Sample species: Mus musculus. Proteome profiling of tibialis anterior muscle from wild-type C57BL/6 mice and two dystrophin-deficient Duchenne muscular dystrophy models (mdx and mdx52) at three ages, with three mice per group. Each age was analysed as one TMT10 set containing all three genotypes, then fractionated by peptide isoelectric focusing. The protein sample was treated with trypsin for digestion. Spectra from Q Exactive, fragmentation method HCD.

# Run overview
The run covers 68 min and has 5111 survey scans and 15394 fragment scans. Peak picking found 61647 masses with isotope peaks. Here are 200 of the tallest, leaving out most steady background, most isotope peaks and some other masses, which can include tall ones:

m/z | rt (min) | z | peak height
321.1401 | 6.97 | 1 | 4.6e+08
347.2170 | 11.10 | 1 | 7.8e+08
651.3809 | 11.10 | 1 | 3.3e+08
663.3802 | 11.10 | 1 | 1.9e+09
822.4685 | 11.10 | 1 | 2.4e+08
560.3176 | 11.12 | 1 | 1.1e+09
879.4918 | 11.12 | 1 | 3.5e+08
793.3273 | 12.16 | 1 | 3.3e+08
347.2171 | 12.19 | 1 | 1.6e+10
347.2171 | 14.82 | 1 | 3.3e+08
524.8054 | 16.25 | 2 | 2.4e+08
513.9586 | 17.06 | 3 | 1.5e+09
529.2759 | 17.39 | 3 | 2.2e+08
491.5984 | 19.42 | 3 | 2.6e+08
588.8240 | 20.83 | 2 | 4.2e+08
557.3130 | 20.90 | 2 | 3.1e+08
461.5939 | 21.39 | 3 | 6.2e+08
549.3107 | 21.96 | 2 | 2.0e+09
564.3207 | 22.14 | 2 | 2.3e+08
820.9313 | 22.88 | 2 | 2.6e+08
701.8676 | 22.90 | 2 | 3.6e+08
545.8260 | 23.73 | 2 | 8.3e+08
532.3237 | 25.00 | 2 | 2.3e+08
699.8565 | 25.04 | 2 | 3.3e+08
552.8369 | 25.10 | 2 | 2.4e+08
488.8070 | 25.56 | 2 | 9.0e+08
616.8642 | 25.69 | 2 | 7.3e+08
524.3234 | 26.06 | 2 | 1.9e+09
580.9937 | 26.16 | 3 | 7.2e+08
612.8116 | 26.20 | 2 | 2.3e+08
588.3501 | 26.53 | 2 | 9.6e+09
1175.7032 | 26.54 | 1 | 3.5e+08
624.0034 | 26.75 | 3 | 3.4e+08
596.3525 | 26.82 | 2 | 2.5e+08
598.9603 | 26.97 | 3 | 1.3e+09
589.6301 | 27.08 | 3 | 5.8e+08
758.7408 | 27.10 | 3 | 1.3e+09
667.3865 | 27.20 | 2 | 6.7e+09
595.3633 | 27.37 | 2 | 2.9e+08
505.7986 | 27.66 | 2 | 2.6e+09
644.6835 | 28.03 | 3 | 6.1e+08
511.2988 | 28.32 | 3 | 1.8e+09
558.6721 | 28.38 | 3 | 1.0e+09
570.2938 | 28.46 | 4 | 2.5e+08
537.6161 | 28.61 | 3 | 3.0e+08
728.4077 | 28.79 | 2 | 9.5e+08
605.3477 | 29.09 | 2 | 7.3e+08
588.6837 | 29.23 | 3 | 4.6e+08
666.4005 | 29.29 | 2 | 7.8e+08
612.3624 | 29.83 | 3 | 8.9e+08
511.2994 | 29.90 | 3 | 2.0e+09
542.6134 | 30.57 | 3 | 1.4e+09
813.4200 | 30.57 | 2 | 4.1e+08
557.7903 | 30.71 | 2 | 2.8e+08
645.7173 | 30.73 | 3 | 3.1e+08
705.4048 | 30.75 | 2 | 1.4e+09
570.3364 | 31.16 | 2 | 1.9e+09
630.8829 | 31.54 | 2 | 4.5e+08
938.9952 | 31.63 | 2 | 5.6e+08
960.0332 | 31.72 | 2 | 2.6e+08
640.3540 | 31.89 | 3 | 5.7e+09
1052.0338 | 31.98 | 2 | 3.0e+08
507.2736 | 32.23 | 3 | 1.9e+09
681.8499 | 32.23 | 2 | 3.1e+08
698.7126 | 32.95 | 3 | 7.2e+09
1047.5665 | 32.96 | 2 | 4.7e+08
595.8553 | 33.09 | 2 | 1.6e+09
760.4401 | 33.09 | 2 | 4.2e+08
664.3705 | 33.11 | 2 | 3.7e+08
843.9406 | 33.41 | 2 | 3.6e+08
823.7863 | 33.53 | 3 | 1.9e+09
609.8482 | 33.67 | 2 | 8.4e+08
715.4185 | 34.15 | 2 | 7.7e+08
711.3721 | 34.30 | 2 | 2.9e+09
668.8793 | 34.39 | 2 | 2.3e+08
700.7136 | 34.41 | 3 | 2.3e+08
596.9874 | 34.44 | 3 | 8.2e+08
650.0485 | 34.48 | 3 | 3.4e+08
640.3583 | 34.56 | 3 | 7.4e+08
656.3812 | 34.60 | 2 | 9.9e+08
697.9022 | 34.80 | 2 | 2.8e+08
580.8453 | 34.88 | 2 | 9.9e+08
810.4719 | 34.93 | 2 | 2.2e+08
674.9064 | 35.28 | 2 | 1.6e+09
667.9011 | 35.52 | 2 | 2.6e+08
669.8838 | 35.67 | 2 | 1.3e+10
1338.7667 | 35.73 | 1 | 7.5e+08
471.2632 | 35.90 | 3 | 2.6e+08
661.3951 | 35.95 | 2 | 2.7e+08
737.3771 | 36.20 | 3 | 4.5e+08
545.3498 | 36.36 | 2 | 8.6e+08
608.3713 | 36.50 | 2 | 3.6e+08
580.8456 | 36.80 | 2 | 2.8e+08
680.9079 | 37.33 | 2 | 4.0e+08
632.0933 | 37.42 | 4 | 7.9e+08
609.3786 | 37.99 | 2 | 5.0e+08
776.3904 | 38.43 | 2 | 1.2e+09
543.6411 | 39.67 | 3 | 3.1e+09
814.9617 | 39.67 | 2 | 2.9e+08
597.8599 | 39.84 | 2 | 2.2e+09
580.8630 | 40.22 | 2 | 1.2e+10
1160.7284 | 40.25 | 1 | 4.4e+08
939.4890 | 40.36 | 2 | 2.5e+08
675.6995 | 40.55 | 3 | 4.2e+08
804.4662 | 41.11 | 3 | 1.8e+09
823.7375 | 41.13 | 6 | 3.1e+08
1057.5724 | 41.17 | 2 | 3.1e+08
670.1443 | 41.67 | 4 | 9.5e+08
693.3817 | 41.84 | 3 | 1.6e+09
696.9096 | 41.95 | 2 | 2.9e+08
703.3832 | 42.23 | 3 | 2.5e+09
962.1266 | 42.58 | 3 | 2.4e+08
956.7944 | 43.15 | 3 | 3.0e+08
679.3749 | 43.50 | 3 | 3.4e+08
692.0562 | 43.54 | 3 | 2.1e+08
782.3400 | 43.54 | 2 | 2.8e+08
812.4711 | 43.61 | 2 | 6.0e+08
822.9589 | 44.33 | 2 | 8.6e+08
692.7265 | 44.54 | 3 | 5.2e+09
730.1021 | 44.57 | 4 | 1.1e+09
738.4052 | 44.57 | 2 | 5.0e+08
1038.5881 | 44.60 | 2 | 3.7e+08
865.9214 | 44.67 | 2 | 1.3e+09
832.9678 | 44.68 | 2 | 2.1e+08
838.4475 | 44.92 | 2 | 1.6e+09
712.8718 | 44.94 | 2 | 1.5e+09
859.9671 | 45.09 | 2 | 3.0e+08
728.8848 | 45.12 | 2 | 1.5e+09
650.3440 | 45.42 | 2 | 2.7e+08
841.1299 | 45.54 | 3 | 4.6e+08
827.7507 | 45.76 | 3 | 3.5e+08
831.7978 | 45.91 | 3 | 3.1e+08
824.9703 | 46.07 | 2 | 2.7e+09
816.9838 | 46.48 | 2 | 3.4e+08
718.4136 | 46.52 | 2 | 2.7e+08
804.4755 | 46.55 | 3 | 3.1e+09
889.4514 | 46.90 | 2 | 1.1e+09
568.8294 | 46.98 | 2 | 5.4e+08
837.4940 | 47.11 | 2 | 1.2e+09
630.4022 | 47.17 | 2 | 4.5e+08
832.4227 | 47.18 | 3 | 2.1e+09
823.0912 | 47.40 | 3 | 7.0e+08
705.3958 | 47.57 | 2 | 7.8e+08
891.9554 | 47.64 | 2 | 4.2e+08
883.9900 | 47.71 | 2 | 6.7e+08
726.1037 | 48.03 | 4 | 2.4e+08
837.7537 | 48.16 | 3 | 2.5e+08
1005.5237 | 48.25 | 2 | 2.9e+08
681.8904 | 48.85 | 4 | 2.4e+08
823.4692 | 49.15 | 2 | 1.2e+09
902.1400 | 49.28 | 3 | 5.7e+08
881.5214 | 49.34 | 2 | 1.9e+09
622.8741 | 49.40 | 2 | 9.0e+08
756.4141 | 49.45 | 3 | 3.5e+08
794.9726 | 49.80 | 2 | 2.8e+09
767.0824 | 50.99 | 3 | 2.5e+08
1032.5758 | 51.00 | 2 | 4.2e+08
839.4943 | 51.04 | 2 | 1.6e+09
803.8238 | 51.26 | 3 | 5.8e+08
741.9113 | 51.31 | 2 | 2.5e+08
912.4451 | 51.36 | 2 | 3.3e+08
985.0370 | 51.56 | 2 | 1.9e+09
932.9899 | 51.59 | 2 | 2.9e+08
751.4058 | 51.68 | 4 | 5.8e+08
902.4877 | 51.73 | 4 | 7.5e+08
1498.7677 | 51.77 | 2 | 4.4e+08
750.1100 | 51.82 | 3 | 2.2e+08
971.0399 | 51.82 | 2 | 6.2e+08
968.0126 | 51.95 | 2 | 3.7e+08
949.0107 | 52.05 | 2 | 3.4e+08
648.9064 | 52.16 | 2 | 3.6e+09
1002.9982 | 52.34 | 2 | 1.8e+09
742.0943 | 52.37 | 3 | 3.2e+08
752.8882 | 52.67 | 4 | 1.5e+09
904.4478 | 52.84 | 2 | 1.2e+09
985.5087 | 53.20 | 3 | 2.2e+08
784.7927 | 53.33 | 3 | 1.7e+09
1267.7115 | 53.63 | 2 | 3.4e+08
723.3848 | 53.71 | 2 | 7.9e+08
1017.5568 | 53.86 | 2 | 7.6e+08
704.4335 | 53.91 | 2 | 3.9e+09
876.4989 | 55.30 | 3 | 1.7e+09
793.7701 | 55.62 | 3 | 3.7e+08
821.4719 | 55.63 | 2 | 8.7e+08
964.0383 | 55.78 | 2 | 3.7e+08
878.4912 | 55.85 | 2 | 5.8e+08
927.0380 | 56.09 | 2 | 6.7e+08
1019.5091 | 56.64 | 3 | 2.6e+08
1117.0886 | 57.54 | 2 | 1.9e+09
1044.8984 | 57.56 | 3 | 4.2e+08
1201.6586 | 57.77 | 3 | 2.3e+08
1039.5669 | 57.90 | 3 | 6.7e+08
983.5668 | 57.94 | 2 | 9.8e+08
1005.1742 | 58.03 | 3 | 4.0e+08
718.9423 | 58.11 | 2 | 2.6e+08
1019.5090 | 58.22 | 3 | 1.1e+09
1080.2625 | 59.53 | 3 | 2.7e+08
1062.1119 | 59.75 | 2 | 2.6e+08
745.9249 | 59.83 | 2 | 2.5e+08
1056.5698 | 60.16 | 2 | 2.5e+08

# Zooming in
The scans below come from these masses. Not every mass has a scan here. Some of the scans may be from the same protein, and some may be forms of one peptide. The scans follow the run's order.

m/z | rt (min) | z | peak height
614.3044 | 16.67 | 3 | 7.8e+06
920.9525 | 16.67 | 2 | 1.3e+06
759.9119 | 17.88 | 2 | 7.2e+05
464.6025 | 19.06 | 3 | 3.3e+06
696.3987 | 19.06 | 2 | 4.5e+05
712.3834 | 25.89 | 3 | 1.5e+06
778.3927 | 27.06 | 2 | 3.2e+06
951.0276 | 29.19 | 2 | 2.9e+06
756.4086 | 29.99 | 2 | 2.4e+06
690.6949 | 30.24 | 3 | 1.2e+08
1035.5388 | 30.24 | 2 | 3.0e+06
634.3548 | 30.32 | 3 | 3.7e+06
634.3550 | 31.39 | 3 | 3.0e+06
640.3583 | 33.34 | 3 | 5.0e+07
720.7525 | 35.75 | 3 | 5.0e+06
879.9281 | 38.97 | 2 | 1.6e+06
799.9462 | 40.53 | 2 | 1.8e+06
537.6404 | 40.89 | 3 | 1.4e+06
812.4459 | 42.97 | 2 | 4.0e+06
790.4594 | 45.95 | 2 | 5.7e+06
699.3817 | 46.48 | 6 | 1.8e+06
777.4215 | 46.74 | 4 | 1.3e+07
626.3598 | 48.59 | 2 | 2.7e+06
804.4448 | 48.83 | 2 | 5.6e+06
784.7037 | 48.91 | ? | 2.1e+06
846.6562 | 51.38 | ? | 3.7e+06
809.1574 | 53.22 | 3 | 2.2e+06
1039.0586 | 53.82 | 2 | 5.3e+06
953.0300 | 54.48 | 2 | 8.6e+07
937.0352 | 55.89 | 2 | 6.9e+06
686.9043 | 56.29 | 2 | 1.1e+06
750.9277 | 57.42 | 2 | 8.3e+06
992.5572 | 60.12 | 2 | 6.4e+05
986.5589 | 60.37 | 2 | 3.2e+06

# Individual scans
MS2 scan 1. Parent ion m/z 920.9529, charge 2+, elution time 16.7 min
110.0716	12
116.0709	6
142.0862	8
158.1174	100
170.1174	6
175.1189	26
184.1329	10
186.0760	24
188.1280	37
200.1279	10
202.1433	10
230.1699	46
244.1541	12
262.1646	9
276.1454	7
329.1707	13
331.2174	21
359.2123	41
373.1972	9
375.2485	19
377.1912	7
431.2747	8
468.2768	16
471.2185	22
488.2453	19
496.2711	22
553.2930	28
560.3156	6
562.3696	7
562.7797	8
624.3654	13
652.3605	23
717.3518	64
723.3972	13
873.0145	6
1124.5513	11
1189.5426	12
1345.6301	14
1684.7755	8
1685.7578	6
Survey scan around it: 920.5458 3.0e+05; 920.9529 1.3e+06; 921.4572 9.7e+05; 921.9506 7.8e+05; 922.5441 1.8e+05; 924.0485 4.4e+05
Peaks accounted for: 175.1189 = y1 | 488.2453 = y4 | 717.3518 = y7 | 1189.5426 = y12 | 1345.6301 = y14 | 359.2123 = b1 | 496.2711 = b2 | 553.2930 = b3 | 652.3605 = b4 | 723.3972 = b5 | 1124.5513 = b9 | 562.7797 = b9++ | 471.2185 = y4-NH3 | 331.2174 = a1 | 468.2768 = a2 | 624.3654 = a4 | 110.0716 = imm H | 230.1699 = cleaved tag
Candidate: [TMT6plex]-EHGVASQADSAAPSER (0.99)
Protein: DnaJ homolog subfamily C member 2 (Dnajc2, P54103)

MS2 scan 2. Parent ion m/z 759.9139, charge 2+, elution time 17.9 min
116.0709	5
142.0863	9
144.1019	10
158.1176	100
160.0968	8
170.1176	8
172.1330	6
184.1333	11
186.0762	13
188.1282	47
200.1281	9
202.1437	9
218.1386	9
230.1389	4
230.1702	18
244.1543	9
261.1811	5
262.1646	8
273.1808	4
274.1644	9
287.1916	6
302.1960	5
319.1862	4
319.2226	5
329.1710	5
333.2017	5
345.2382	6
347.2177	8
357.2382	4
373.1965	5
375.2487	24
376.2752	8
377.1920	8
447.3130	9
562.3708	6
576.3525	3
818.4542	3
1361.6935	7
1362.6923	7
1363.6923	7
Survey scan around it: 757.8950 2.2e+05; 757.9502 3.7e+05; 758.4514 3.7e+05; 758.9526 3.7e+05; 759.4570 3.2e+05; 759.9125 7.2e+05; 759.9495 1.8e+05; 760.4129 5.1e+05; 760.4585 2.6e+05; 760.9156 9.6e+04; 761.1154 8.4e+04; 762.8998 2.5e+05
Peaks accounted for: 376.2752 = y1 | 447.3130 = y2 | 576.3525 = y3 | 818.4542 = y5 | 287.1916 = b1 | 230.1702 = cleaved tag
Candidate: [TMT6plex]-GPSTENQEAK[TMT6plex] (0.90)
Protein: Golgi-specific brefeldin A-resistance guanine nucleotide exchange factor 1 (Gbf1, Q6DFZ1)

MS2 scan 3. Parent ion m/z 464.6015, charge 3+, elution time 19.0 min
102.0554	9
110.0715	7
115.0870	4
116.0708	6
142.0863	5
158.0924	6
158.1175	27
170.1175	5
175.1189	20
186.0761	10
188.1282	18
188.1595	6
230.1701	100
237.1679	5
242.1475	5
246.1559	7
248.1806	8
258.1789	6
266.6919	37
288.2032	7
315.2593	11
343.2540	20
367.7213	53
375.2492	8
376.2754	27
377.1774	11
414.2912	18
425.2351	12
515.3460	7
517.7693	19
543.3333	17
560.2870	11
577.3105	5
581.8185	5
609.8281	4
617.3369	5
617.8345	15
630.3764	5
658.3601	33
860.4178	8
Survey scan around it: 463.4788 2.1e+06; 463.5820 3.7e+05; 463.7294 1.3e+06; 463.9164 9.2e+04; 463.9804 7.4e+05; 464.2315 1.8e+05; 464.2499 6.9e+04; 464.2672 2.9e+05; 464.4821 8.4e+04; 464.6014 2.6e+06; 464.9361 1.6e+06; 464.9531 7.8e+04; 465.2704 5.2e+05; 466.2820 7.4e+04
Peaks accounted for: 376.2754 = y1 | 266.6919 = y2++ | 367.7213 = y4++ | 425.2351 = y5++ | 343.2540 = b1 | 414.2912 = b2 | 543.3333 = b3 | 658.3601 = b4 | 860.4178 = b6 | 258.1789 = y2-NH3++ | 630.3764 = y3-NH3 | 315.2593 = a1 | 102.0554 = imm E | 230.1701 = cleaved tag
Candidate: [TMT6plex]-IAEDSDRK[TMT6plex] (0.99)
Protein: Tropomyosin beta chain (Tpm2, P58774)

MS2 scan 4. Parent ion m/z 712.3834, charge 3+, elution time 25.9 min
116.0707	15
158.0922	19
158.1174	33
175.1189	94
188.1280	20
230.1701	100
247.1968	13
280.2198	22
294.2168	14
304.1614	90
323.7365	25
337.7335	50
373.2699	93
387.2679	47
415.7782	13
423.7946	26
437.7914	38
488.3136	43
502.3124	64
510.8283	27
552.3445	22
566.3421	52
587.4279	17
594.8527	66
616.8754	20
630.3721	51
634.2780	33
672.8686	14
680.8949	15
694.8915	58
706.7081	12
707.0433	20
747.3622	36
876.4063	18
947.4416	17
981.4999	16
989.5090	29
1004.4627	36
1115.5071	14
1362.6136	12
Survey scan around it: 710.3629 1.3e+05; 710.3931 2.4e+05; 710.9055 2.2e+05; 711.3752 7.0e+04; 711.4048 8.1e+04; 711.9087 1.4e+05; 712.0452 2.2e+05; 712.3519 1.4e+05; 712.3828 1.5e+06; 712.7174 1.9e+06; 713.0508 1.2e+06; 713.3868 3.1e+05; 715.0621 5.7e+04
Peaks accounted for: 175.1189 = y1 | 304.1614 = y2 | 634.2780 = y5 | 747.3622 = y6 | 876.4063 = y7 | 947.4416 = y8 | 1004.4627 = y9 | 1362.6136 = y12 | 587.4279 = b1 | 294.2168 = b1++ | 337.7335 = b2++ | 387.2679 = b3++ | 437.7914 = b4++ | 502.3124 = b5++ | 566.3421 = b6++ | 594.8527 = b7++ | 630.3721 = b8++ | 694.8915 = b9++ | 158.0922 = y1-NH3 | 706.7081 = precursor-NH3+++ | 230.1701 = cleaved tag | 707.0433 = precursor-NH3+++ isotope
Candidate: [TMT6plex]-K[TMT6plex]SVTEQGAELSNEER (0.99)
Protein: 14-3-3 protein zeta/delta (Ywhaz, P63101)

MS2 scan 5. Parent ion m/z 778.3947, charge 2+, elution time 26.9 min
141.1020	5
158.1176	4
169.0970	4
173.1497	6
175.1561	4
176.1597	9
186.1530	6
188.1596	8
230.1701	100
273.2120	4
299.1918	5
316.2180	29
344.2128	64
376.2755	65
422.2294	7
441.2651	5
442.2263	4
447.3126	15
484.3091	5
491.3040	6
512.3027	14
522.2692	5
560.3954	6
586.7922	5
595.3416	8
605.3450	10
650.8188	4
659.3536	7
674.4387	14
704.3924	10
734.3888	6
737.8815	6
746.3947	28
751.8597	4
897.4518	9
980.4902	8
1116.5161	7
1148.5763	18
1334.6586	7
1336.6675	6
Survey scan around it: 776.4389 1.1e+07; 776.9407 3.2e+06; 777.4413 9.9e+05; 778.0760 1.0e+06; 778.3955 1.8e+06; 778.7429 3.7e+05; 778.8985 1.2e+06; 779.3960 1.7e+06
Peaks accounted for: 376.2755 = y1 | 491.3040 = y2 | 605.3450 = y3 | 734.3888 = y4 | 897.4518 = y5 | 344.2128 = b1 | 441.2651 = b2 | 512.3027 = b3 | 980.4902 = y6-CH4SO | 1148.5763 = y8-CH4SO | 595.3416 = b4-CH4SO | 1116.5161 = b8-CH4SO | 316.2180 = a1 | 484.3091 = a3 | 746.3947 = precursor-CH4SO++ | 230.1701 = cleaved tag
Candidate: [TMT6plex]-NPAM[Oxidation]YENDK[TMT6plex] (0.99)
Protein: Cytochrome b-c1 complex subunit 8 (Uqcrq, Q9CQ69)

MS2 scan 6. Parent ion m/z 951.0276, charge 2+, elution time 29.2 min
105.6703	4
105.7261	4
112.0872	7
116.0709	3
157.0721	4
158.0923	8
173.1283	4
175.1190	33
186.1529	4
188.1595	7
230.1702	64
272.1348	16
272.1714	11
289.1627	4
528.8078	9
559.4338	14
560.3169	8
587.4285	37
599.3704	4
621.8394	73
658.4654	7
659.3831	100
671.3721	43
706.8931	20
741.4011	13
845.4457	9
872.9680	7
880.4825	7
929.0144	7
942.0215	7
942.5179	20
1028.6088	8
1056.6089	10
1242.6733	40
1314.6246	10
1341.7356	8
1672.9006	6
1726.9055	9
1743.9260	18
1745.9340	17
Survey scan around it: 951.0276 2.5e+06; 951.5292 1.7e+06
Peaks accounted for: 175.1190 = y1 | 289.1627 = y2 | 560.3169 = y5 | 659.3831 = y6 | 845.4457 = y8 | 1314.6246 = y13 | 587.4285 = b1 | 658.4654 = b2 | 1056.6089 = b6 | 1242.6733 = b8 | 621.8394 = b8++ | 1341.7356 = b9 | 671.3721 = b9++ | 706.8931 = b10++ | 158.0923 = y1-NH3 | 272.1348 = y2-NH3 | 741.4011 = b11-H2O++ | 559.4338 = a1 | 1028.6088 = a6 | 942.0215 = precursor-H2O++ | 942.5179 = precursor-NH3++ | 112.0872 = imm R-NH3 | 230.1702 = cleaved tag
Candidate: [TMT6plex]-K[TMT6plex]ATD[Dehydrated]AEADVASLNR (0.70); alternatively [TMT6plex]-K[TMT6plex]ATDAE[Dehydrated]ADVASLNR (0.10); alternatively [TMT6plex]-K[TMT6plex]AT[Dehydrated]DAEADVASLNR (0.05)
Protein: Tropomyosin beta chain (Tpm2, P58774) (or a close relative)

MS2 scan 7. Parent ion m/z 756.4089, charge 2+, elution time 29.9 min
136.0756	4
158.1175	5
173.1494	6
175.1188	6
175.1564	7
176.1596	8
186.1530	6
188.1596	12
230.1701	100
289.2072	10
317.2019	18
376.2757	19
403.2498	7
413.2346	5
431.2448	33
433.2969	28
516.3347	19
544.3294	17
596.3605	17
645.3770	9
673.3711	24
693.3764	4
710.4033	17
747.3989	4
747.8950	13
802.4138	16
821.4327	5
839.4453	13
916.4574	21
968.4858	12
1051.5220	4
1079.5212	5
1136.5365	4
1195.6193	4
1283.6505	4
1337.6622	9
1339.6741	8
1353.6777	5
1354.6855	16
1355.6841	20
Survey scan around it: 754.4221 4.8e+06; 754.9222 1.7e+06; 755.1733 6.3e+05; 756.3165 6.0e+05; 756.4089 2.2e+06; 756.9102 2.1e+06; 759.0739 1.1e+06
Peaks accounted for: 376.2757 = y1 | 433.2969 = y2 | 596.3605 = y3 | 710.4033 = y4 | 839.4453 = y5 | 968.4858 = y6 | 1195.6193 = y8 | 317.2019 = b1 | 431.2448 = b2 | 544.3294 = b3 | 673.3711 = b4 | 802.4138 = b5 | 916.4574 = b6 | 1079.5212 = b7 | 1136.5365 = b8 | 693.3764 = y4-NH3 | 821.4327 = y5-H2O | 413.2346 = b2-H2O | 289.2072 = a1 | 403.2498 = a2 | 516.3347 = a3 | 645.3770 = a4 | 1051.5220 = a7 | 747.3989 = precursor-H2O++ | 747.8950 = precursor-NH3++ | 136.0756 = imm Y | 230.1701 = cleaved tag
Candidate: [TMT6plex]-SNLEENYGK[TMT6plex] (0.99)
Protein: Interferon-induced very large GTPase 1 (Gvin1, Q80SU7)

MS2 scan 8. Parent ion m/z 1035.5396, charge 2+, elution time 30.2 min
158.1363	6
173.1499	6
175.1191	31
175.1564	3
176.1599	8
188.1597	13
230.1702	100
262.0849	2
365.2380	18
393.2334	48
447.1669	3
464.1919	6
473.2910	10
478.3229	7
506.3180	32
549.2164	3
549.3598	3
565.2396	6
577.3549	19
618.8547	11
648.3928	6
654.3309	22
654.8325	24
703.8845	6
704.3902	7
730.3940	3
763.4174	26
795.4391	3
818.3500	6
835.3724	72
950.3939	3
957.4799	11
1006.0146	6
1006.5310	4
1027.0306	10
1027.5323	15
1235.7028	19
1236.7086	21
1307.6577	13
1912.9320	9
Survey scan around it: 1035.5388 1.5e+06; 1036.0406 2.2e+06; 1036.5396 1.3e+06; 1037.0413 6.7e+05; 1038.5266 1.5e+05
Peaks accounted for: 175.1191 = y1 | 464.1919 = y3 | 565.2396 = y4 | 835.3724 = y7 | 950.3939 = y8 | 1307.6577 = y9 | 654.3309 = y9++ | 393.2334 = b1 | 506.3180 = b2 | 577.3549 = b3 | 648.3928 = b4 | 763.4174 = b5 | 1235.7028 = b7 | 703.8845 = b9++ | 447.1669 = y3-NH3 | 818.3500 = y7-NH3 | 795.4391 = b11-NH3++ | 365.2380 = a1 | 478.3229 = a2 | 549.3598 = a3 | 1027.0306 = precursor-NH3++ | 262.0849 = internal TC[Carbamidomethyl] | 473.2910 = internal DK[TMT6plex] | 230.1702 = cleaved tag | 654.8325 = y9++ isotope | 704.3902 = b9++ isotope | 1027.5323 = precursor-NH3++ isotope | 1236.7086 = b7 isotope
Candidate: [TMT6plex]-YLAADK[TMT6plex]DGNVTC[Carbamidomethyl]ER (0.99)
Protein: Fascin (Fscn1, Q61553)

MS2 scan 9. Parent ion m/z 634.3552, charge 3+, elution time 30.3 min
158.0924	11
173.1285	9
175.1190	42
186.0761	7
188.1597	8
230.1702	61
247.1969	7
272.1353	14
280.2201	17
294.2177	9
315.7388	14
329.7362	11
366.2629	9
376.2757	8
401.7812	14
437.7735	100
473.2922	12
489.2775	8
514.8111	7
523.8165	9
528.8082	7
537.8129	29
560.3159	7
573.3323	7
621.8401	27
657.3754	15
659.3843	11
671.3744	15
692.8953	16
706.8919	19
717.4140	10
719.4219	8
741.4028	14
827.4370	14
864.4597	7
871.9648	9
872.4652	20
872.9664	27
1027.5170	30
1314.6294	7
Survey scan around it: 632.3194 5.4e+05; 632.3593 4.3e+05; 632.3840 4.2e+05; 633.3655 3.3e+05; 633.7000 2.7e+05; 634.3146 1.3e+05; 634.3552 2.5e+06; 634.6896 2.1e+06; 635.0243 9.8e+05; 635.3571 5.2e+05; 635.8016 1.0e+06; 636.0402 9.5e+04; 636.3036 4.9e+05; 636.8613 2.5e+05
Peaks accounted for: 175.1190 = y1 | 489.2775 = y4 | 560.3159 = y5 | 659.3843 = y6 | 827.4370 = y8 | 1027.5170 = y10 | 1314.6294 = y13 | 294.2177 = b1++ | 329.7362 = b2++ | 437.7735 = b4++ | 473.2922 = b5++ | 537.8129 = b6++ | 573.3323 = b7++ | 621.8401 = b8++ | 671.3744 = b9++ | 706.8919 = b10++ | 158.0924 = y1-NH3 | 272.1353 = y2-NH3 | 528.8082 = b6-H2O++ | 741.4028 = b11-H2O++ | 230.1702 = cleaved tag
Candidate: [TMT6plex]-K[TMT6plex]ATDAEAD[Dehydrated]VASLNR (0.90)
Protein: Tropomyosin beta chain (Tpm2, P58774) (or a close relative)

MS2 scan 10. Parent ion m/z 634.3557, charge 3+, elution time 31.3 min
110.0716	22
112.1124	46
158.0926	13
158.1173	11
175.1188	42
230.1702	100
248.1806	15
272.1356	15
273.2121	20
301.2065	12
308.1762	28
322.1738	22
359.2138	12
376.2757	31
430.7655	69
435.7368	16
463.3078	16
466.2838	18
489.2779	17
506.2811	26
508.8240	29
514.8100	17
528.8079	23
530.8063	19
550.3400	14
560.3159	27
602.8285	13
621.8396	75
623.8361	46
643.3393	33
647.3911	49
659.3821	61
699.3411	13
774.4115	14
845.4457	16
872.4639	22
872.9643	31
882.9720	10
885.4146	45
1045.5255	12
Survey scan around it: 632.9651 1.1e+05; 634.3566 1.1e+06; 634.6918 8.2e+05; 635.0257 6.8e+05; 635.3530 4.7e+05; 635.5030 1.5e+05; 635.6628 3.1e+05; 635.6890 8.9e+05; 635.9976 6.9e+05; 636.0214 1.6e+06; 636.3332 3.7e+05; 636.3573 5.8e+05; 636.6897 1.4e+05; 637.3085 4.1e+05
The same precursor as scan 9. A modification may sit on another residue here, which would move the fragments between the two sites. Recurring here: scan 9's b8++, y1, y4, y5 and y6.
Peaks accounted for: 175.1188 = y1 | 489.2779 = y4 | 560.3159 = y5 | 659.3821 = y6 | 774.4115 = y7 | 845.4457 = y8 | 1045.5255 = y10 | 528.8079 = b6++ | 621.8396 = b8++ | 158.0926 = y1-NH3 | 272.1356 = y2-NH3 | 230.1702 = cleaved tag
Candidate: [TMT6plex]-K[TMT6plex]ATD[Dehydrated]AEADVASLNR (0.80); alternatively [TMT6plex]-K[TMT6plex]AT[Dehydrated]DAEADVASLNR (0.10)
Protein: Tropomyosin beta chain (Tpm2, P58774) (or a close relative)

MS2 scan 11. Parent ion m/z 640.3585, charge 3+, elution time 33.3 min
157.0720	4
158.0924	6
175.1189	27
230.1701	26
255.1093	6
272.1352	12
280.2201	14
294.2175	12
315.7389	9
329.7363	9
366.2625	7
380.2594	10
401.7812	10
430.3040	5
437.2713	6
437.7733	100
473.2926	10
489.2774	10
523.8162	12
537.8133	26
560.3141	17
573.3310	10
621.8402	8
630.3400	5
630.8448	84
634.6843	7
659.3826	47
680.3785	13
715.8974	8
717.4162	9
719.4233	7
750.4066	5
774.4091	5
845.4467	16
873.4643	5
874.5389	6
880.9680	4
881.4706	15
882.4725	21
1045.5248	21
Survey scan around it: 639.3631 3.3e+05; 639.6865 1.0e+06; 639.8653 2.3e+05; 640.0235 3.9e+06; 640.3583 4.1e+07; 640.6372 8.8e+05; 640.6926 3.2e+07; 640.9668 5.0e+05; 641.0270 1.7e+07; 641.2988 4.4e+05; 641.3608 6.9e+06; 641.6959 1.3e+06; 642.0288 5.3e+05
Compared with scan 9, the neutral mass is about 18.01 Da heavier. The peaks in common include scan 9's b4++, b5++, b6++, b7++, y1, y4, y5 and y6. Shifted by that mass, divided by the ion's charge: scan 9's b8++ to 630.8448, b9++ to 680.3785, b10++ to 715.8974, y8 to 845.4467, y10 to 1045.5248.
Peaks accounted for: 175.1189 = y1 | 489.2774 = y4 | 560.3141 = y5 | 659.3826 = y6 | 774.4091 = y7 | 845.4467 = y8 | 1045.5248 = y10 | 294.2175 = b1++ | 329.7363 = b2++ | 380.2594 = b3++ | 874.5389 = b4 | 437.7733 = b4++ | 473.2926 = b5++ | 537.8133 = b6++ | 573.3310 = b7++ | 630.8448 = b8++ | 680.3785 = b9++ | 715.8974 = b10++ | 158.0924 = y1-NH3 | 272.1352 = y2-NH3 | 621.8402 = b8-H2O++ | 750.4066 = b11-H2O++ | 634.6843 = precursor-NH3+++ | 230.1701 = cleaved tag
Candidate: [TMT6plex]-K[TMT6plex]ATDAEADVASLNR (0.99)
Protein: Tropomyosin beta chain (Tpm2, P58774) (or a close relative)

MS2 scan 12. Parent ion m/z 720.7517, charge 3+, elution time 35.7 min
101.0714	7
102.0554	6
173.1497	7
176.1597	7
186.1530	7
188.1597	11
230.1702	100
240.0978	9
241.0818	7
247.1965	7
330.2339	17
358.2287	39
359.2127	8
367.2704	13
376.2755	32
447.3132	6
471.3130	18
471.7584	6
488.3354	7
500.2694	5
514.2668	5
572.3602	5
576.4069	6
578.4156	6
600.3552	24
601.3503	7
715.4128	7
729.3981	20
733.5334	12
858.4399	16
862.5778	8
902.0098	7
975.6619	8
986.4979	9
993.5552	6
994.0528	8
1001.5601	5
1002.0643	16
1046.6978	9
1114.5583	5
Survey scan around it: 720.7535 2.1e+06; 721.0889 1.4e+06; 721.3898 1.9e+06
Peaks accounted for: 376.2755 = y1 | 733.5334 = y2 | 367.2704 = y2++ | 862.5778 = y3 | 975.6619 = y4 | 488.3354 = y4++ | 1046.6978 = y5 | 902.0098 = y11++ | 358.2287 = b1 | 471.3130 = b2 | 600.3552 = b3 | 729.3981 = b4 | 858.4399 = b5 | 986.4979 = b6 | 1114.5583 = b7 | 330.2339 = a1 | 572.3602 = a3 | 101.0714 = imm Q | 102.0554 = imm E | 230.1702 = cleaved tag
Candidate: [TMT6plex]-QLEEEQQALQ[Deamidated]K[TMT6plex]K[TMT6plex] (0.99)
Protein: Tropomyosin beta chain (Tpm2, P58774)

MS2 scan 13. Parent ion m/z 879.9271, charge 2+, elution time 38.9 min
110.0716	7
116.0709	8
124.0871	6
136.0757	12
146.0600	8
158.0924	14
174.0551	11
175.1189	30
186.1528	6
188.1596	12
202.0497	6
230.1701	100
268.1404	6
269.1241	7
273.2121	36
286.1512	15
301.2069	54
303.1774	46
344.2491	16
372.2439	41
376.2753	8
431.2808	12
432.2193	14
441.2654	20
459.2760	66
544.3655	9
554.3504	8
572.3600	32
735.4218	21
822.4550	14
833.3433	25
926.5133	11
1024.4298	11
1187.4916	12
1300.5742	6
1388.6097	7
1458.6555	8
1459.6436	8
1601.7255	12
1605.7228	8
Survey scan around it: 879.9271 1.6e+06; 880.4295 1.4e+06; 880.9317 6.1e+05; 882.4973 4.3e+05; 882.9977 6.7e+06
Peaks accounted for: 175.1189 = y1 | 303.1774 = y2 | 432.2193 = y3 | 1024.4298 = y8 | 1187.4916 = y9 | 1300.5742 = y10 | 1458.6555 = y12 | 301.2069 = b1 | 372.2439 = b2 | 459.2760 = b3 | 572.3600 = b4 | 735.4218 = b5 | 822.4550 = b6 | 158.0924 = y1-NH3 | 286.1512 = y2-NH3 | 833.3433 = y6-NH3 | 441.2654 = b3-H2O | 554.3504 = b4-H2O | 273.2121 = a1 | 344.2491 = a2 | 431.2808 = a3 | 544.3655 = a4 | 136.0757 = imm Y | 230.1701 = cleaved tag
Candidate: [TMT6plex]-AASIYSSW[Dioxidation]AEEQR (0.85); alternatively other (0.15)
Protein: Golgi-specific brefeldin A-resistance guanine nucleotide exchange factor 1 (Gbf1, Q6DFZ1)

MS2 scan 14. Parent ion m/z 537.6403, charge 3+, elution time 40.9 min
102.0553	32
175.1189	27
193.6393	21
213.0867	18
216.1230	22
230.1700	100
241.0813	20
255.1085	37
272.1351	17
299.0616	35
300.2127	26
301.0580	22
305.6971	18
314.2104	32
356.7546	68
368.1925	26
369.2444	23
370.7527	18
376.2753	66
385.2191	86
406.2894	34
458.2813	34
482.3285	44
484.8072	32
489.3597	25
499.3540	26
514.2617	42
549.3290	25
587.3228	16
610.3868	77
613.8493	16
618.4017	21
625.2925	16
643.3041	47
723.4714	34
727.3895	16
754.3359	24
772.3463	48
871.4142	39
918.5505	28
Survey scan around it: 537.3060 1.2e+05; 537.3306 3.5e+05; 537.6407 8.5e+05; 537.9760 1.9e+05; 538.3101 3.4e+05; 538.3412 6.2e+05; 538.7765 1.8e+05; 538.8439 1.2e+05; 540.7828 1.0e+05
Peaks accounted for: 175.1189 = y1 | 272.1351 = y2 | 385.2191 = y3 | 514.2617 = y4 | 643.3041 = y5 | 772.3463 = y6 | 871.4142 = y7 | 193.6393 = b1++ | 499.3540 = b2 | 314.2104 = b3++ | 370.7527 = b4++ | 484.8072 = b6++ | 549.3290 = b7++ | 613.8493 = b8++ | 255.1085 = y2-NH3 | 368.1925 = y3-NH3 | 625.2925 = y5-H2O | 754.3359 = y6-H2O | 482.3285 = b2-NH3 | 610.3868 = b3-NH3 | 305.6971 = b3-NH3++ | 723.4714 = b4-NH3 | 102.0553 = imm E | 230.1700 = cleaved tag
Candidate: [TMT6plex]-RIQLVEEELD[Dehydrated]R (0.90)
Protein: Tropomyosin beta chain (Tpm2, P58774) (or a close relative)

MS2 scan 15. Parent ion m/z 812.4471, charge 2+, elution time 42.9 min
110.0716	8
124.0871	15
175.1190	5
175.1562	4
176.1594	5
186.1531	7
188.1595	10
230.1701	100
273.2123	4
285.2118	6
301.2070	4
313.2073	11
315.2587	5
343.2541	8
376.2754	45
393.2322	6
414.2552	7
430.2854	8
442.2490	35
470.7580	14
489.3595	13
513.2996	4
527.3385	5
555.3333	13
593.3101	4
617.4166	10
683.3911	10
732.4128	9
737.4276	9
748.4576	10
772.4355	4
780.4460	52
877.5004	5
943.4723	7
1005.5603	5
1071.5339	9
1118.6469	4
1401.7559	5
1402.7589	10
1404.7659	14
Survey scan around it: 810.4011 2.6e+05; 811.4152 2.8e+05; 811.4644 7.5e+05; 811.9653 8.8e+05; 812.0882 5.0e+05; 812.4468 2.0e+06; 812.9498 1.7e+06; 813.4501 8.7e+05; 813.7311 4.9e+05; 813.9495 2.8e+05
Peaks accounted for: 376.2754 = y1 | 489.3595 = y2 | 617.4166 = y3 | 748.4576 = y4 | 877.5004 = y5 | 1005.5603 = y6 | 1118.6469 = y7 | 442.2490 = b2-CH4SO | 555.3333 = b3-CH4SO | 683.3911 = b4-CH4SO | 943.4723 = b6-CH4SO | 1071.5339 = b7-CH4SO | 780.4460 = precursor-CH4SO++ | 230.1701 = cleaved tag
Candidate: [TMT6plex]-M[Oxidation]ELQEMQLK[TMT6plex] (0.99)
Protein: Tropomyosin beta chain (Tpm2, P58774)

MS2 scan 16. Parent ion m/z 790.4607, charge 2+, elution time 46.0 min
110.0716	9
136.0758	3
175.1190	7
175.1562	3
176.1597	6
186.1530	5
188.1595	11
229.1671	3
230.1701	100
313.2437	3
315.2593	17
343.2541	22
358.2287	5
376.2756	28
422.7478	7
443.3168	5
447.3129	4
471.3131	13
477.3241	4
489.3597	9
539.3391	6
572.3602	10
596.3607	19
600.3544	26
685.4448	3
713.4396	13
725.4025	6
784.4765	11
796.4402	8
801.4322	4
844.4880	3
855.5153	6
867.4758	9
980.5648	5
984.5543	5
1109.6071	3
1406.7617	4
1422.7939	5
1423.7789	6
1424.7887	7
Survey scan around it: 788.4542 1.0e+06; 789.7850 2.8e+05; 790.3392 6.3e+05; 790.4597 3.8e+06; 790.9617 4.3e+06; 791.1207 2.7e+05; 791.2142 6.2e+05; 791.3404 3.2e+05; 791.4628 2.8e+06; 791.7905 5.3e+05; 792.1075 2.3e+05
Peaks accounted for: 376.2756 = y1 | 539.3391 = y2 | 596.3607 = y3 | 725.4025 = y4 | 796.4402 = y5 | 867.4758 = y6 | 980.5648 = y7 | 1109.6071 = y8 | 343.2541 = b1 | 471.3131 = b2 | 600.3544 = b3 | 713.4396 = b4 | 784.4765 = b5 | 855.5153 = b6 | 984.5543 = b7 | 315.2593 = a1 | 443.3168 = a2 | 572.3602 = a3 | 685.4448 = a4 | 136.0758 = imm Y | 230.1701 = cleaved tag
Candidate: [TMT6plex]-LQELAAEGYK[TMT6plex] (0.99)
Protein: Bifunctional polynucleotide phosphatase/kinase (Pnkp, Q9JLV6)

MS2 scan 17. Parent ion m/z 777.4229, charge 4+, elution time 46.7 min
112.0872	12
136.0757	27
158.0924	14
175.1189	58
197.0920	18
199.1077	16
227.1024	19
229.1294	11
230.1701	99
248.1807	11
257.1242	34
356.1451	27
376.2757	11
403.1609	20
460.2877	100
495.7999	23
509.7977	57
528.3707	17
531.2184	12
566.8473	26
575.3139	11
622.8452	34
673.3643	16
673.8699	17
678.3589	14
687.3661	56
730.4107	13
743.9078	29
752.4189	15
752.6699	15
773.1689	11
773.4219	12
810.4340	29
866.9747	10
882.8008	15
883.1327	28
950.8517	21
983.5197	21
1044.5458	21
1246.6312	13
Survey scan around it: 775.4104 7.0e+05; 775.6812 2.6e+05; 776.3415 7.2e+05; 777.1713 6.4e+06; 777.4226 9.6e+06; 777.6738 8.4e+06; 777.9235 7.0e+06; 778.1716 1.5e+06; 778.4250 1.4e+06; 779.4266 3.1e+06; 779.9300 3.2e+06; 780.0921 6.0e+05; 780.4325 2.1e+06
Peaks accounted for: 175.1189 = y1 | 460.2877 = y4 | 575.3139 = y5 | 566.8473 = y8++ | 810.4340 = y12++ | 866.9747 = y13++ | 1044.5458 = y16++ | 509.7977 = b6++ | 622.8452 = b8++ | 687.3661 = b9++ | 743.9078 = b10++ | 882.8008 = b18+++ | 158.0924 = y1-NH3 | 229.1294 = y2-NH3 | 678.3589 = b9-H2O++ | 199.1077 = internal PT | 227.1024 = internal PE | 356.1451 = internal PEE | 112.0872 = imm R-NH3 | 136.0757 = imm Y | 230.1701 = cleaved tag | 883.1327 = b18+++ isotope
Candidate: [TMT6plex]-RYAGLK[Succinyl]PEELPTC[Carbamidomethyl]ESLK[TMT6plex]DTIAR via the M+1 peak (0.40); alternatively other (0.60)
Protein: Phosphoglycerate mutase 2 (Pgam2, O70250), if the peptide is right

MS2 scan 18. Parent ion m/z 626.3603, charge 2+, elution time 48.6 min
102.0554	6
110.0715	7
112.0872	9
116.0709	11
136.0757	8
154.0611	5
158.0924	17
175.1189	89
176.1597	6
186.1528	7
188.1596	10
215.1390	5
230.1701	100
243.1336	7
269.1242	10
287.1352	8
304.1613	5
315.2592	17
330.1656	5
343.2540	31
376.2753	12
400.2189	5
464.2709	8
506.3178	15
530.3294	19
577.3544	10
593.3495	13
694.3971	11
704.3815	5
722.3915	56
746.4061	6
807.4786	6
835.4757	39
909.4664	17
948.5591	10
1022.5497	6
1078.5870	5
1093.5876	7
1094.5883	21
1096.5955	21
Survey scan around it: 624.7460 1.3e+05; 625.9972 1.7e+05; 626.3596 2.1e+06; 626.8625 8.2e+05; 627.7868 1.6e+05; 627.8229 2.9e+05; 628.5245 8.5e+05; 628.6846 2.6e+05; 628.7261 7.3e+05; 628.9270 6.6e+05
Peaks accounted for: 175.1189 = y1 | 304.1613 = y2 | 530.3294 = y4 | 746.4061 = y6 | 909.4664 = y7 | 343.2540 = b1 | 506.3178 = b2 | 593.3495 = b3 | 722.3915 = b4 | 835.4757 = b5 | 948.5591 = b6 | 158.0924 = y1-NH3 | 287.1352 = y2-NH3 | 400.2189 = y3-NH3 | 704.3815 = b4-H2O | 315.2592 = a1 | 694.3971 = a4 | 807.4786 = a5 | 215.1390 = internal EL-CO | 243.1336 = internal EL | 330.1656 = internal SEL | 102.0554 = imm E | 112.0872 = imm R-NH3 | 136.0757 = imm Y | 230.1701 = cleaved tag
Candidate: [TMT6plex]-LYSELLER (0.99)
Protein: Peptide chain release factor 1, mitochondrial (Mtrf1, Q8K126)

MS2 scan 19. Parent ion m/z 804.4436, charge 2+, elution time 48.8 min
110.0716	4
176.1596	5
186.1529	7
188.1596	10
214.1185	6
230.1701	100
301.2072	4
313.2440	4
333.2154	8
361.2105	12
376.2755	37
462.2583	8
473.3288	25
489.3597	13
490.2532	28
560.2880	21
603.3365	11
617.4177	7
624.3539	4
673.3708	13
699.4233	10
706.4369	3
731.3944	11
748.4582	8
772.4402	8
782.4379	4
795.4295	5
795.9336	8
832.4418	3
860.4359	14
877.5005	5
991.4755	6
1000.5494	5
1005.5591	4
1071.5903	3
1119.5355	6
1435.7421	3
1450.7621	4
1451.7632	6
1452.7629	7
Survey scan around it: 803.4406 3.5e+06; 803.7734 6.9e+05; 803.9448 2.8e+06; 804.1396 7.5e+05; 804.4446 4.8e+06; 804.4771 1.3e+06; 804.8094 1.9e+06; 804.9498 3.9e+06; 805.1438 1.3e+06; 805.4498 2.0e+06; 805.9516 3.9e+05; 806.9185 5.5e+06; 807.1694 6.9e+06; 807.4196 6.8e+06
Compared with scan 15, the neutral mass is about 16.01 Da lighter. The peaks in common include scan 15's y1, y2, y3, y4, y5 and y6.
Peaks accounted for: 376.2755 = y1 | 489.3597 = y2 | 617.4177 = y3 | 748.4582 = y4 | 877.5005 = y5 | 1005.5591 = y6 | 361.2105 = b1 | 490.2532 = b2 | 603.3365 = b3 | 731.3944 = b4 | 860.4359 = b5 | 991.4755 = b6 | 1119.5355 = b7 | 333.2154 = a1 | 462.2583 = a2 | 832.4418 = a5 | 795.9336 = precursor-NH3++ | 230.1701 = cleaved tag
Candidate: [TMT6plex]-MELQEMQLK[TMT6plex] (0.90)
Protein: Tropomyosin beta chain (Tpm2, P58774)

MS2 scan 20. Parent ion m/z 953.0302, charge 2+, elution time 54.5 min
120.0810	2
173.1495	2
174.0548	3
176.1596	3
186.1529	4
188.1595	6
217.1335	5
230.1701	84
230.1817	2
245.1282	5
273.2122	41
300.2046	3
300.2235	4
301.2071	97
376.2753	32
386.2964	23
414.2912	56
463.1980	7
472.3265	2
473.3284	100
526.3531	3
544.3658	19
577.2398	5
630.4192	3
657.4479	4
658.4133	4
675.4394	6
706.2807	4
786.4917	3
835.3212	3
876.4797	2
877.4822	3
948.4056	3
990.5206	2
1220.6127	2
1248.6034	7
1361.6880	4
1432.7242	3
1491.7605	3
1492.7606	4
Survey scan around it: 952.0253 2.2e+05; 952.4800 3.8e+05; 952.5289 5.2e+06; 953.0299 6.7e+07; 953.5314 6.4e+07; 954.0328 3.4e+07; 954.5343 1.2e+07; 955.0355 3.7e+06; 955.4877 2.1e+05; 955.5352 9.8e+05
Peaks accounted for: 376.2753 = y1 | 473.3284 = y2 | 544.3658 = y3 | 657.4479 = y4 | 786.4917 = y5 | 1491.7605 = y10 | 301.2071 = b1 | 414.2912 = b2 | 658.4133 = b4 | 876.4797 = b5 | 990.5206 = b6 | 1248.6034 = b8 | 1361.6880 = b9 | 1432.7242 = b10 | 526.3531 = y3-H2O | 273.2122 = a1 | 386.2964 = a2 | 630.4192 = a4 | 1220.6127 = a8 | 217.1335 = internal PF-CO | 245.1282 = internal PF | 463.1980 = internal PFW[Dioxidation] | 577.2398 = internal PFW[Dioxidation]N | 706.2807 = internal PFW[Dioxidation]NE | 835.3212 = internal PFW[Dioxidation]NEE | 120.0810 = imm F | 230.1701 = cleaved tag | 1492.7606 = y10 isotope
Candidate: [TMT6plex]-ALPFW[Dioxidation]NEEIAPK[TMT6plex] (0.90)
Protein: Phosphoglycerate mutase 2 (Pgam2, O70250)

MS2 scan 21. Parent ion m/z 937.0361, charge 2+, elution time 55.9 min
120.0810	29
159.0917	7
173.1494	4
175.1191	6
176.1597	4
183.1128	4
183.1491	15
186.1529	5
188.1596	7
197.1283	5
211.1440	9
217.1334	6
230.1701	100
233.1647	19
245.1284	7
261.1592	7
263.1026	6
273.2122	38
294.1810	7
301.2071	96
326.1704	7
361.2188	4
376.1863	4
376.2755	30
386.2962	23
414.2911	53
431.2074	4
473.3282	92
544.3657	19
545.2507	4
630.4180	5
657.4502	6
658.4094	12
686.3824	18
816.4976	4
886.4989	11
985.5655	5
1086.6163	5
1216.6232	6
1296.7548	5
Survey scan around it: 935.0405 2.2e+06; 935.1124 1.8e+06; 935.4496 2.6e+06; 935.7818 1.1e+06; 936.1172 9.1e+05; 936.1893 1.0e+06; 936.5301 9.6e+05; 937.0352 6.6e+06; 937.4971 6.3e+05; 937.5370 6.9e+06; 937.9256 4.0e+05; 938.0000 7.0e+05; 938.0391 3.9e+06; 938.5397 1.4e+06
Against scan 20, this peptide measures about 31.99 Da lighter. The peaks in common include that scan's b1, b2, b4, y1, y2, y3 and y4. Shifted by that mass: that scan's b8 to 1216.6232.
Peaks accounted for: 376.2755 = y1 | 473.3282 = y2 | 544.3657 = y3 | 657.4502 = y4 | 301.2071 = b1 | 414.2911 = b2 | 658.4094 = b4 | 1216.6232 = b8 | 273.2122 = a1 | 386.2962 = a2 | 630.4180 = a4 | 183.1491 = internal LP-CO | 211.1440 = internal LP | 217.1334 = internal PF-CO | 245.1284 = internal PF | 431.2074 = internal PFW | 545.2507 = internal PFWN | 120.0810 = imm F | 159.0917 = imm W | 230.1701 = cleaved tag
Candidate: [TMT6plex]-ALPFWNEEIAPK[TMT6plex] (0.99)
Protein: Phosphoglycerate mutase 2 (Pgam2, O70250)

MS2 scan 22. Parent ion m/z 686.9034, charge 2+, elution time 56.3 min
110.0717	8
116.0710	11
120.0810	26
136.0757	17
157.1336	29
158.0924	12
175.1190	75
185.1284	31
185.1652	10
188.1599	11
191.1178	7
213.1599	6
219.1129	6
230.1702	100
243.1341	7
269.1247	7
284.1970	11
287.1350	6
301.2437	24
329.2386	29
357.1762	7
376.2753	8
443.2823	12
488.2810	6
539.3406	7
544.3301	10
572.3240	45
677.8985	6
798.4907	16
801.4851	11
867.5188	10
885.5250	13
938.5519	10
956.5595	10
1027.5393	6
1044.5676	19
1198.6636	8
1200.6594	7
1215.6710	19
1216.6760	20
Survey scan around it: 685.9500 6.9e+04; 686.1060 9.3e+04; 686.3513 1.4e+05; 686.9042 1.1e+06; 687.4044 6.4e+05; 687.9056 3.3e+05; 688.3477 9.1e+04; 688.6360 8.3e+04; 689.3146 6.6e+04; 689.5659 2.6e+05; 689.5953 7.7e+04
Peaks accounted for: 175.1190 = y1 | 488.2810 = y4 | 801.4851 = y7 | 1044.5676 = y9 | 329.2386 = b1 | 443.2823 = b2 | 572.3240 = b3 | 798.4907 = b5 | 885.5250 = b6 | 956.5595 = b7 | 158.0924 = y1-NH3 | 287.1350 = y2-NH3 | 1027.5393 = y9-NH3 | 867.5188 = b6-H2O | 938.5519 = b7-H2O | 301.2437 = a1 | 544.3301 = a3 | 677.8985 = precursor-H2O++ | 157.1336 = internal AL-CO | 185.1284 = internal AL | 243.1341 = internal EI | 357.1762 = internal NEI | 230.1702 = cleaved tag
Candidate: [TMT6plex]-VNEILSALER (0.99)
Protein: EMILIN-1 (Emilin1, Q99K41)

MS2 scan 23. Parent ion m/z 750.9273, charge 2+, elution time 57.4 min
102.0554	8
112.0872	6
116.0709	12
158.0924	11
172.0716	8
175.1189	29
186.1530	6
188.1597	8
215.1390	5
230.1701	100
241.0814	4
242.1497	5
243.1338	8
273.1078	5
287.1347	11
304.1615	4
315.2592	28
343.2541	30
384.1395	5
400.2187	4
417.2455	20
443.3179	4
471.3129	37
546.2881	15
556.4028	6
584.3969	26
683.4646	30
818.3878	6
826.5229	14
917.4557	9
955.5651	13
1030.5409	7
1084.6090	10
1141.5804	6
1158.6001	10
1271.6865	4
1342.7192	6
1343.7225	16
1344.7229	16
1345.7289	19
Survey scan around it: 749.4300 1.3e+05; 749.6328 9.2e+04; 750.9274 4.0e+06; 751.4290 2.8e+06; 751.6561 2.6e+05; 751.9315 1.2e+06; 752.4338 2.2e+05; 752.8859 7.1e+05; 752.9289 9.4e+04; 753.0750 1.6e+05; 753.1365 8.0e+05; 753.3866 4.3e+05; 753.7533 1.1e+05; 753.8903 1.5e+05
Peaks accounted for: -
Candidate: not identified

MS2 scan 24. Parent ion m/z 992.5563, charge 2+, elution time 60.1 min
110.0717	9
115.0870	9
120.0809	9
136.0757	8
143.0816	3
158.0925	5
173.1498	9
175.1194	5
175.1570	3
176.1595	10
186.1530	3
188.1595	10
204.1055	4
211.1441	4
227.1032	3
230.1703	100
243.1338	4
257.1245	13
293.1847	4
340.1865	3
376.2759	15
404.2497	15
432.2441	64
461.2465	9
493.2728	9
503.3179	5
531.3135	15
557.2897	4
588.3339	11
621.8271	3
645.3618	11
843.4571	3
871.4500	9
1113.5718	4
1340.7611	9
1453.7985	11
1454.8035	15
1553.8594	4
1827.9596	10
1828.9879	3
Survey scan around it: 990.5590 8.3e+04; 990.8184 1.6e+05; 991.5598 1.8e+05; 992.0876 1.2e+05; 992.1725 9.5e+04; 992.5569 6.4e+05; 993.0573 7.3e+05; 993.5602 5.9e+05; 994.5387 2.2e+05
Peaks accounted for: 175.1194 = y1 | 461.2465 = y5 | 1453.7985 = y15 | 432.2441 = b1 | 531.3135 = b2 | 588.3339 = b3 | 645.3618 = b4 | 871.4500 = b6 | 1113.5718 = b8 | 158.0925 = y1-NH3 | 404.2497 = a1 | 503.3179 = a2 | 843.4571 = a6 | 340.1865 = internal PEI | 230.1703 = cleaved tag | 1454.8035 = y15 isotope
Candidate: [TMT6plex]-W[Oxidation]VGGPEIELIAIATGGR (0.90)
Protein: T-complex protein 1 subunit epsilon (Cct5, P80316)

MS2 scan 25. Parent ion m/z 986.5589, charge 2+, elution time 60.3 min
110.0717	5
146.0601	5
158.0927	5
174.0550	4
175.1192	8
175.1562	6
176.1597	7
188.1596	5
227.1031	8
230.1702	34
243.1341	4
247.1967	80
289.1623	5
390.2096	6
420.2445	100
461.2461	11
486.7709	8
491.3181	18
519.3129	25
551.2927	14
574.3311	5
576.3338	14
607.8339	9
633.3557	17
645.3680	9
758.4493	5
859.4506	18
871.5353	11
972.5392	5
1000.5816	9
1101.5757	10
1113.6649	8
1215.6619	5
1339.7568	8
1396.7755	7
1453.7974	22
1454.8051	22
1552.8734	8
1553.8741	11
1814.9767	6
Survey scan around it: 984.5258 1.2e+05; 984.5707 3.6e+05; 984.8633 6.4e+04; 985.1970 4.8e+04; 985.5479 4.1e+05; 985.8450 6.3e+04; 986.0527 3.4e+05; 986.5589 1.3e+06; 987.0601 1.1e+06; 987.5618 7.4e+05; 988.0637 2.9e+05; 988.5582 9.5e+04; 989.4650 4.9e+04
Against scan 24, the neutral mass is about 11.99 Da lighter. The peaks in common include scan 24's y1, y5 and y15. Shifted by that mass: scan 24's b1 to 420.2445, b2 to 519.3129, b3 to 576.3338, b4 to 633.3557, b6 to 859.4506.
Peaks accounted for: 175.1192 = y1 | 289.1623 = y3 | 390.2096 = y4 | 461.2461 = y5 | 574.3311 = y6 | 645.3680 = y7 | 758.4493 = y8 | 871.5353 = y9 | 1000.5816 = y10 | 1113.6649 = y11 | 1339.7568 = y13 | 1396.7755 = y14 | 1453.7974 = y15 | 1552.8734 = y16 | 420.2445 = b1 | 519.3129 = b2 | 576.3338 = b3 | 633.3557 = b4 | 859.4506 = b6 | 972.5392 = b7 | 1101.5757 = b8 | 158.0927 = y1-NH3 | 491.3181 = a2 | 227.1031 = internal PE | 243.1341 = internal EI | 230.1702 = cleaved tag | 1454.8051 = y15 isotope | 1553.8741 = y16 isotope
Candidate: [TMT6plex]-W[Trp->Kynurenin]VGGPEIELIAIATGGR (0.90)
Protein: T-complex protein 1 subunit epsilon (Cct5, P80316)

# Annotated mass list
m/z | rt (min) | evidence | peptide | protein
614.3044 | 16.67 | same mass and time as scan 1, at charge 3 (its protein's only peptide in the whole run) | [TMT6plex]-EHGVASQADSAAPSER | Dnajc2 (rests on one peptide)
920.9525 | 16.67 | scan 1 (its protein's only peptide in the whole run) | [TMT6plex]-EHGVASQADSAAPSER | Dnajc2 (rests on one peptide)
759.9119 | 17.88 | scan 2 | [TMT6plex]-GPSTENQEAK[TMT6plex] | Gbf1
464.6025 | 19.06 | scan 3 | [TMT6plex]-IAEDSDRK[TMT6plex] | Tpm2
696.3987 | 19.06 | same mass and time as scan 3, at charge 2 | [TMT6plex]-IAEDSDRK[TMT6plex] | Tpm2
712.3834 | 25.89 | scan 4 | [TMT6plex]-K[TMT6plex]SVTEQGAELSNEER | Ywhaz
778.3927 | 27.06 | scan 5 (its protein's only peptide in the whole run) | [TMT6plex]-NPAM[Oxidation]YENDK[TMT6plex] | Uqcrq (rests on one peptide)
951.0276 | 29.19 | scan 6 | [TMT6plex]-K[TMT6plex]ATD[Dehydrated]AEADVASLNR (site uncertain) | Tpm2 (or a close relative)
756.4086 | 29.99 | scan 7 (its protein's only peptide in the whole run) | [TMT6plex]-SNLEENYGK[TMT6plex] | Gvin1 (rests on one peptide)
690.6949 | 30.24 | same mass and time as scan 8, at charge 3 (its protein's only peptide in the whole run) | [TMT6plex]-YLAADK[TMT6plex]DGNVTC[Carbamidomethyl]ER | Fscn1 (rests on one peptide)
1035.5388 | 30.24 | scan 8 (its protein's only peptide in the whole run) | [TMT6plex]-YLAADK[TMT6plex]DGNVTC[Carbamidomethyl]ER | Fscn1 (rests on one peptide)
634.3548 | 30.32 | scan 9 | [TMT6plex]-K[TMT6plex]ATDAEAD[Dehydrated]VASLNR | Tpm2 (or a close relative)
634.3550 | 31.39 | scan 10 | [TMT6plex]-K[TMT6plex]ATD[Dehydrated]AEADVASLNR (site uncertain) | Tpm2 (or a close relative)
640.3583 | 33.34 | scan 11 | [TMT6plex]-K[TMT6plex]ATDAEADVASLNR | Tpm2 (or a close relative)
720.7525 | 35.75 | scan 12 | [TMT6plex]-QLEEEQQALQ[Deamidated]K[TMT6plex]K[TMT6plex] | Tpm2
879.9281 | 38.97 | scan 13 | [TMT6plex]-AASIYSSW[Dioxidation]AEEQR | Gbf1
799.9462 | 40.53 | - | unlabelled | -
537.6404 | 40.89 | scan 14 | [TMT6plex]-RIQLVEEELD[Dehydrated]R | Tpm2 (or a close relative)
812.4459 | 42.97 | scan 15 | [TMT6plex]-M[Oxidation]ELQEMQLK[TMT6plex] | Tpm2
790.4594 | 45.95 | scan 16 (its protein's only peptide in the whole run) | [TMT6plex]-LQELAAEGYK[TMT6plex] | Pnkp (rests on one peptide)
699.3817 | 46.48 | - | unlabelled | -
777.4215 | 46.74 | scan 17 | [TMT6plex]-RYAGLK[Succinyl]PEELPTC[Carbamidomethyl]ESLK[TMT6plex]DTIAR via the M+1 peak (only a guess) | Pgam2, if the peptide is right
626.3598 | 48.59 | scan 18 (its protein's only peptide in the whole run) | [TMT6plex]-LYSELLER | Mtrf1 (rests on one peptide)
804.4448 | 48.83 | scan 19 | [TMT6plex]-MELQEMQLK[TMT6plex] | Tpm2
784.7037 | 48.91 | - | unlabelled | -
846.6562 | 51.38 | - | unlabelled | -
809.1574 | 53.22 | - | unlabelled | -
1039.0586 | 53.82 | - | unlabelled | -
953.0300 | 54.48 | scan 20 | [TMT6plex]-ALPFW[Dioxidation]NEEIAPK[TMT6plex] | Pgam2
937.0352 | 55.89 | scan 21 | [TMT6plex]-ALPFWNEEIAPK[TMT6plex] | Pgam2
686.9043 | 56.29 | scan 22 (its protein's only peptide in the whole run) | [TMT6plex]-VNEILSALER | Emilin1 (rests on one peptide)
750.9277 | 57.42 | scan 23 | unlabelled | -
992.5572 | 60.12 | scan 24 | [TMT6plex]-W[Oxidation]VGGPEIELIAIATGGR | Cct5
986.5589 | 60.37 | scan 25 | [TMT6plex]-W[Trp->Kynurenin]VGGPEIELIAIATGGR | Cct5

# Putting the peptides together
- Scans 2 and 13: 2 peptides of Golgi-specific brefeldin A-resistance guanine nucleotide exchange factor 1 (Gbf1, Q6DFZ1). These scans cover residues 1095-1104 and 1511-1523 of its 1861 residues.
- Scans 3, 6, 9, 10, 11, 12, 14, 15 and 19: 5 peptides of Tropomyosin beta chain (Tpm2, P58774). These scans cover residues 38-49, 77-101, 141-149 and 154-161 of its 284 residues. 2 of the peptides could also come from a close relative.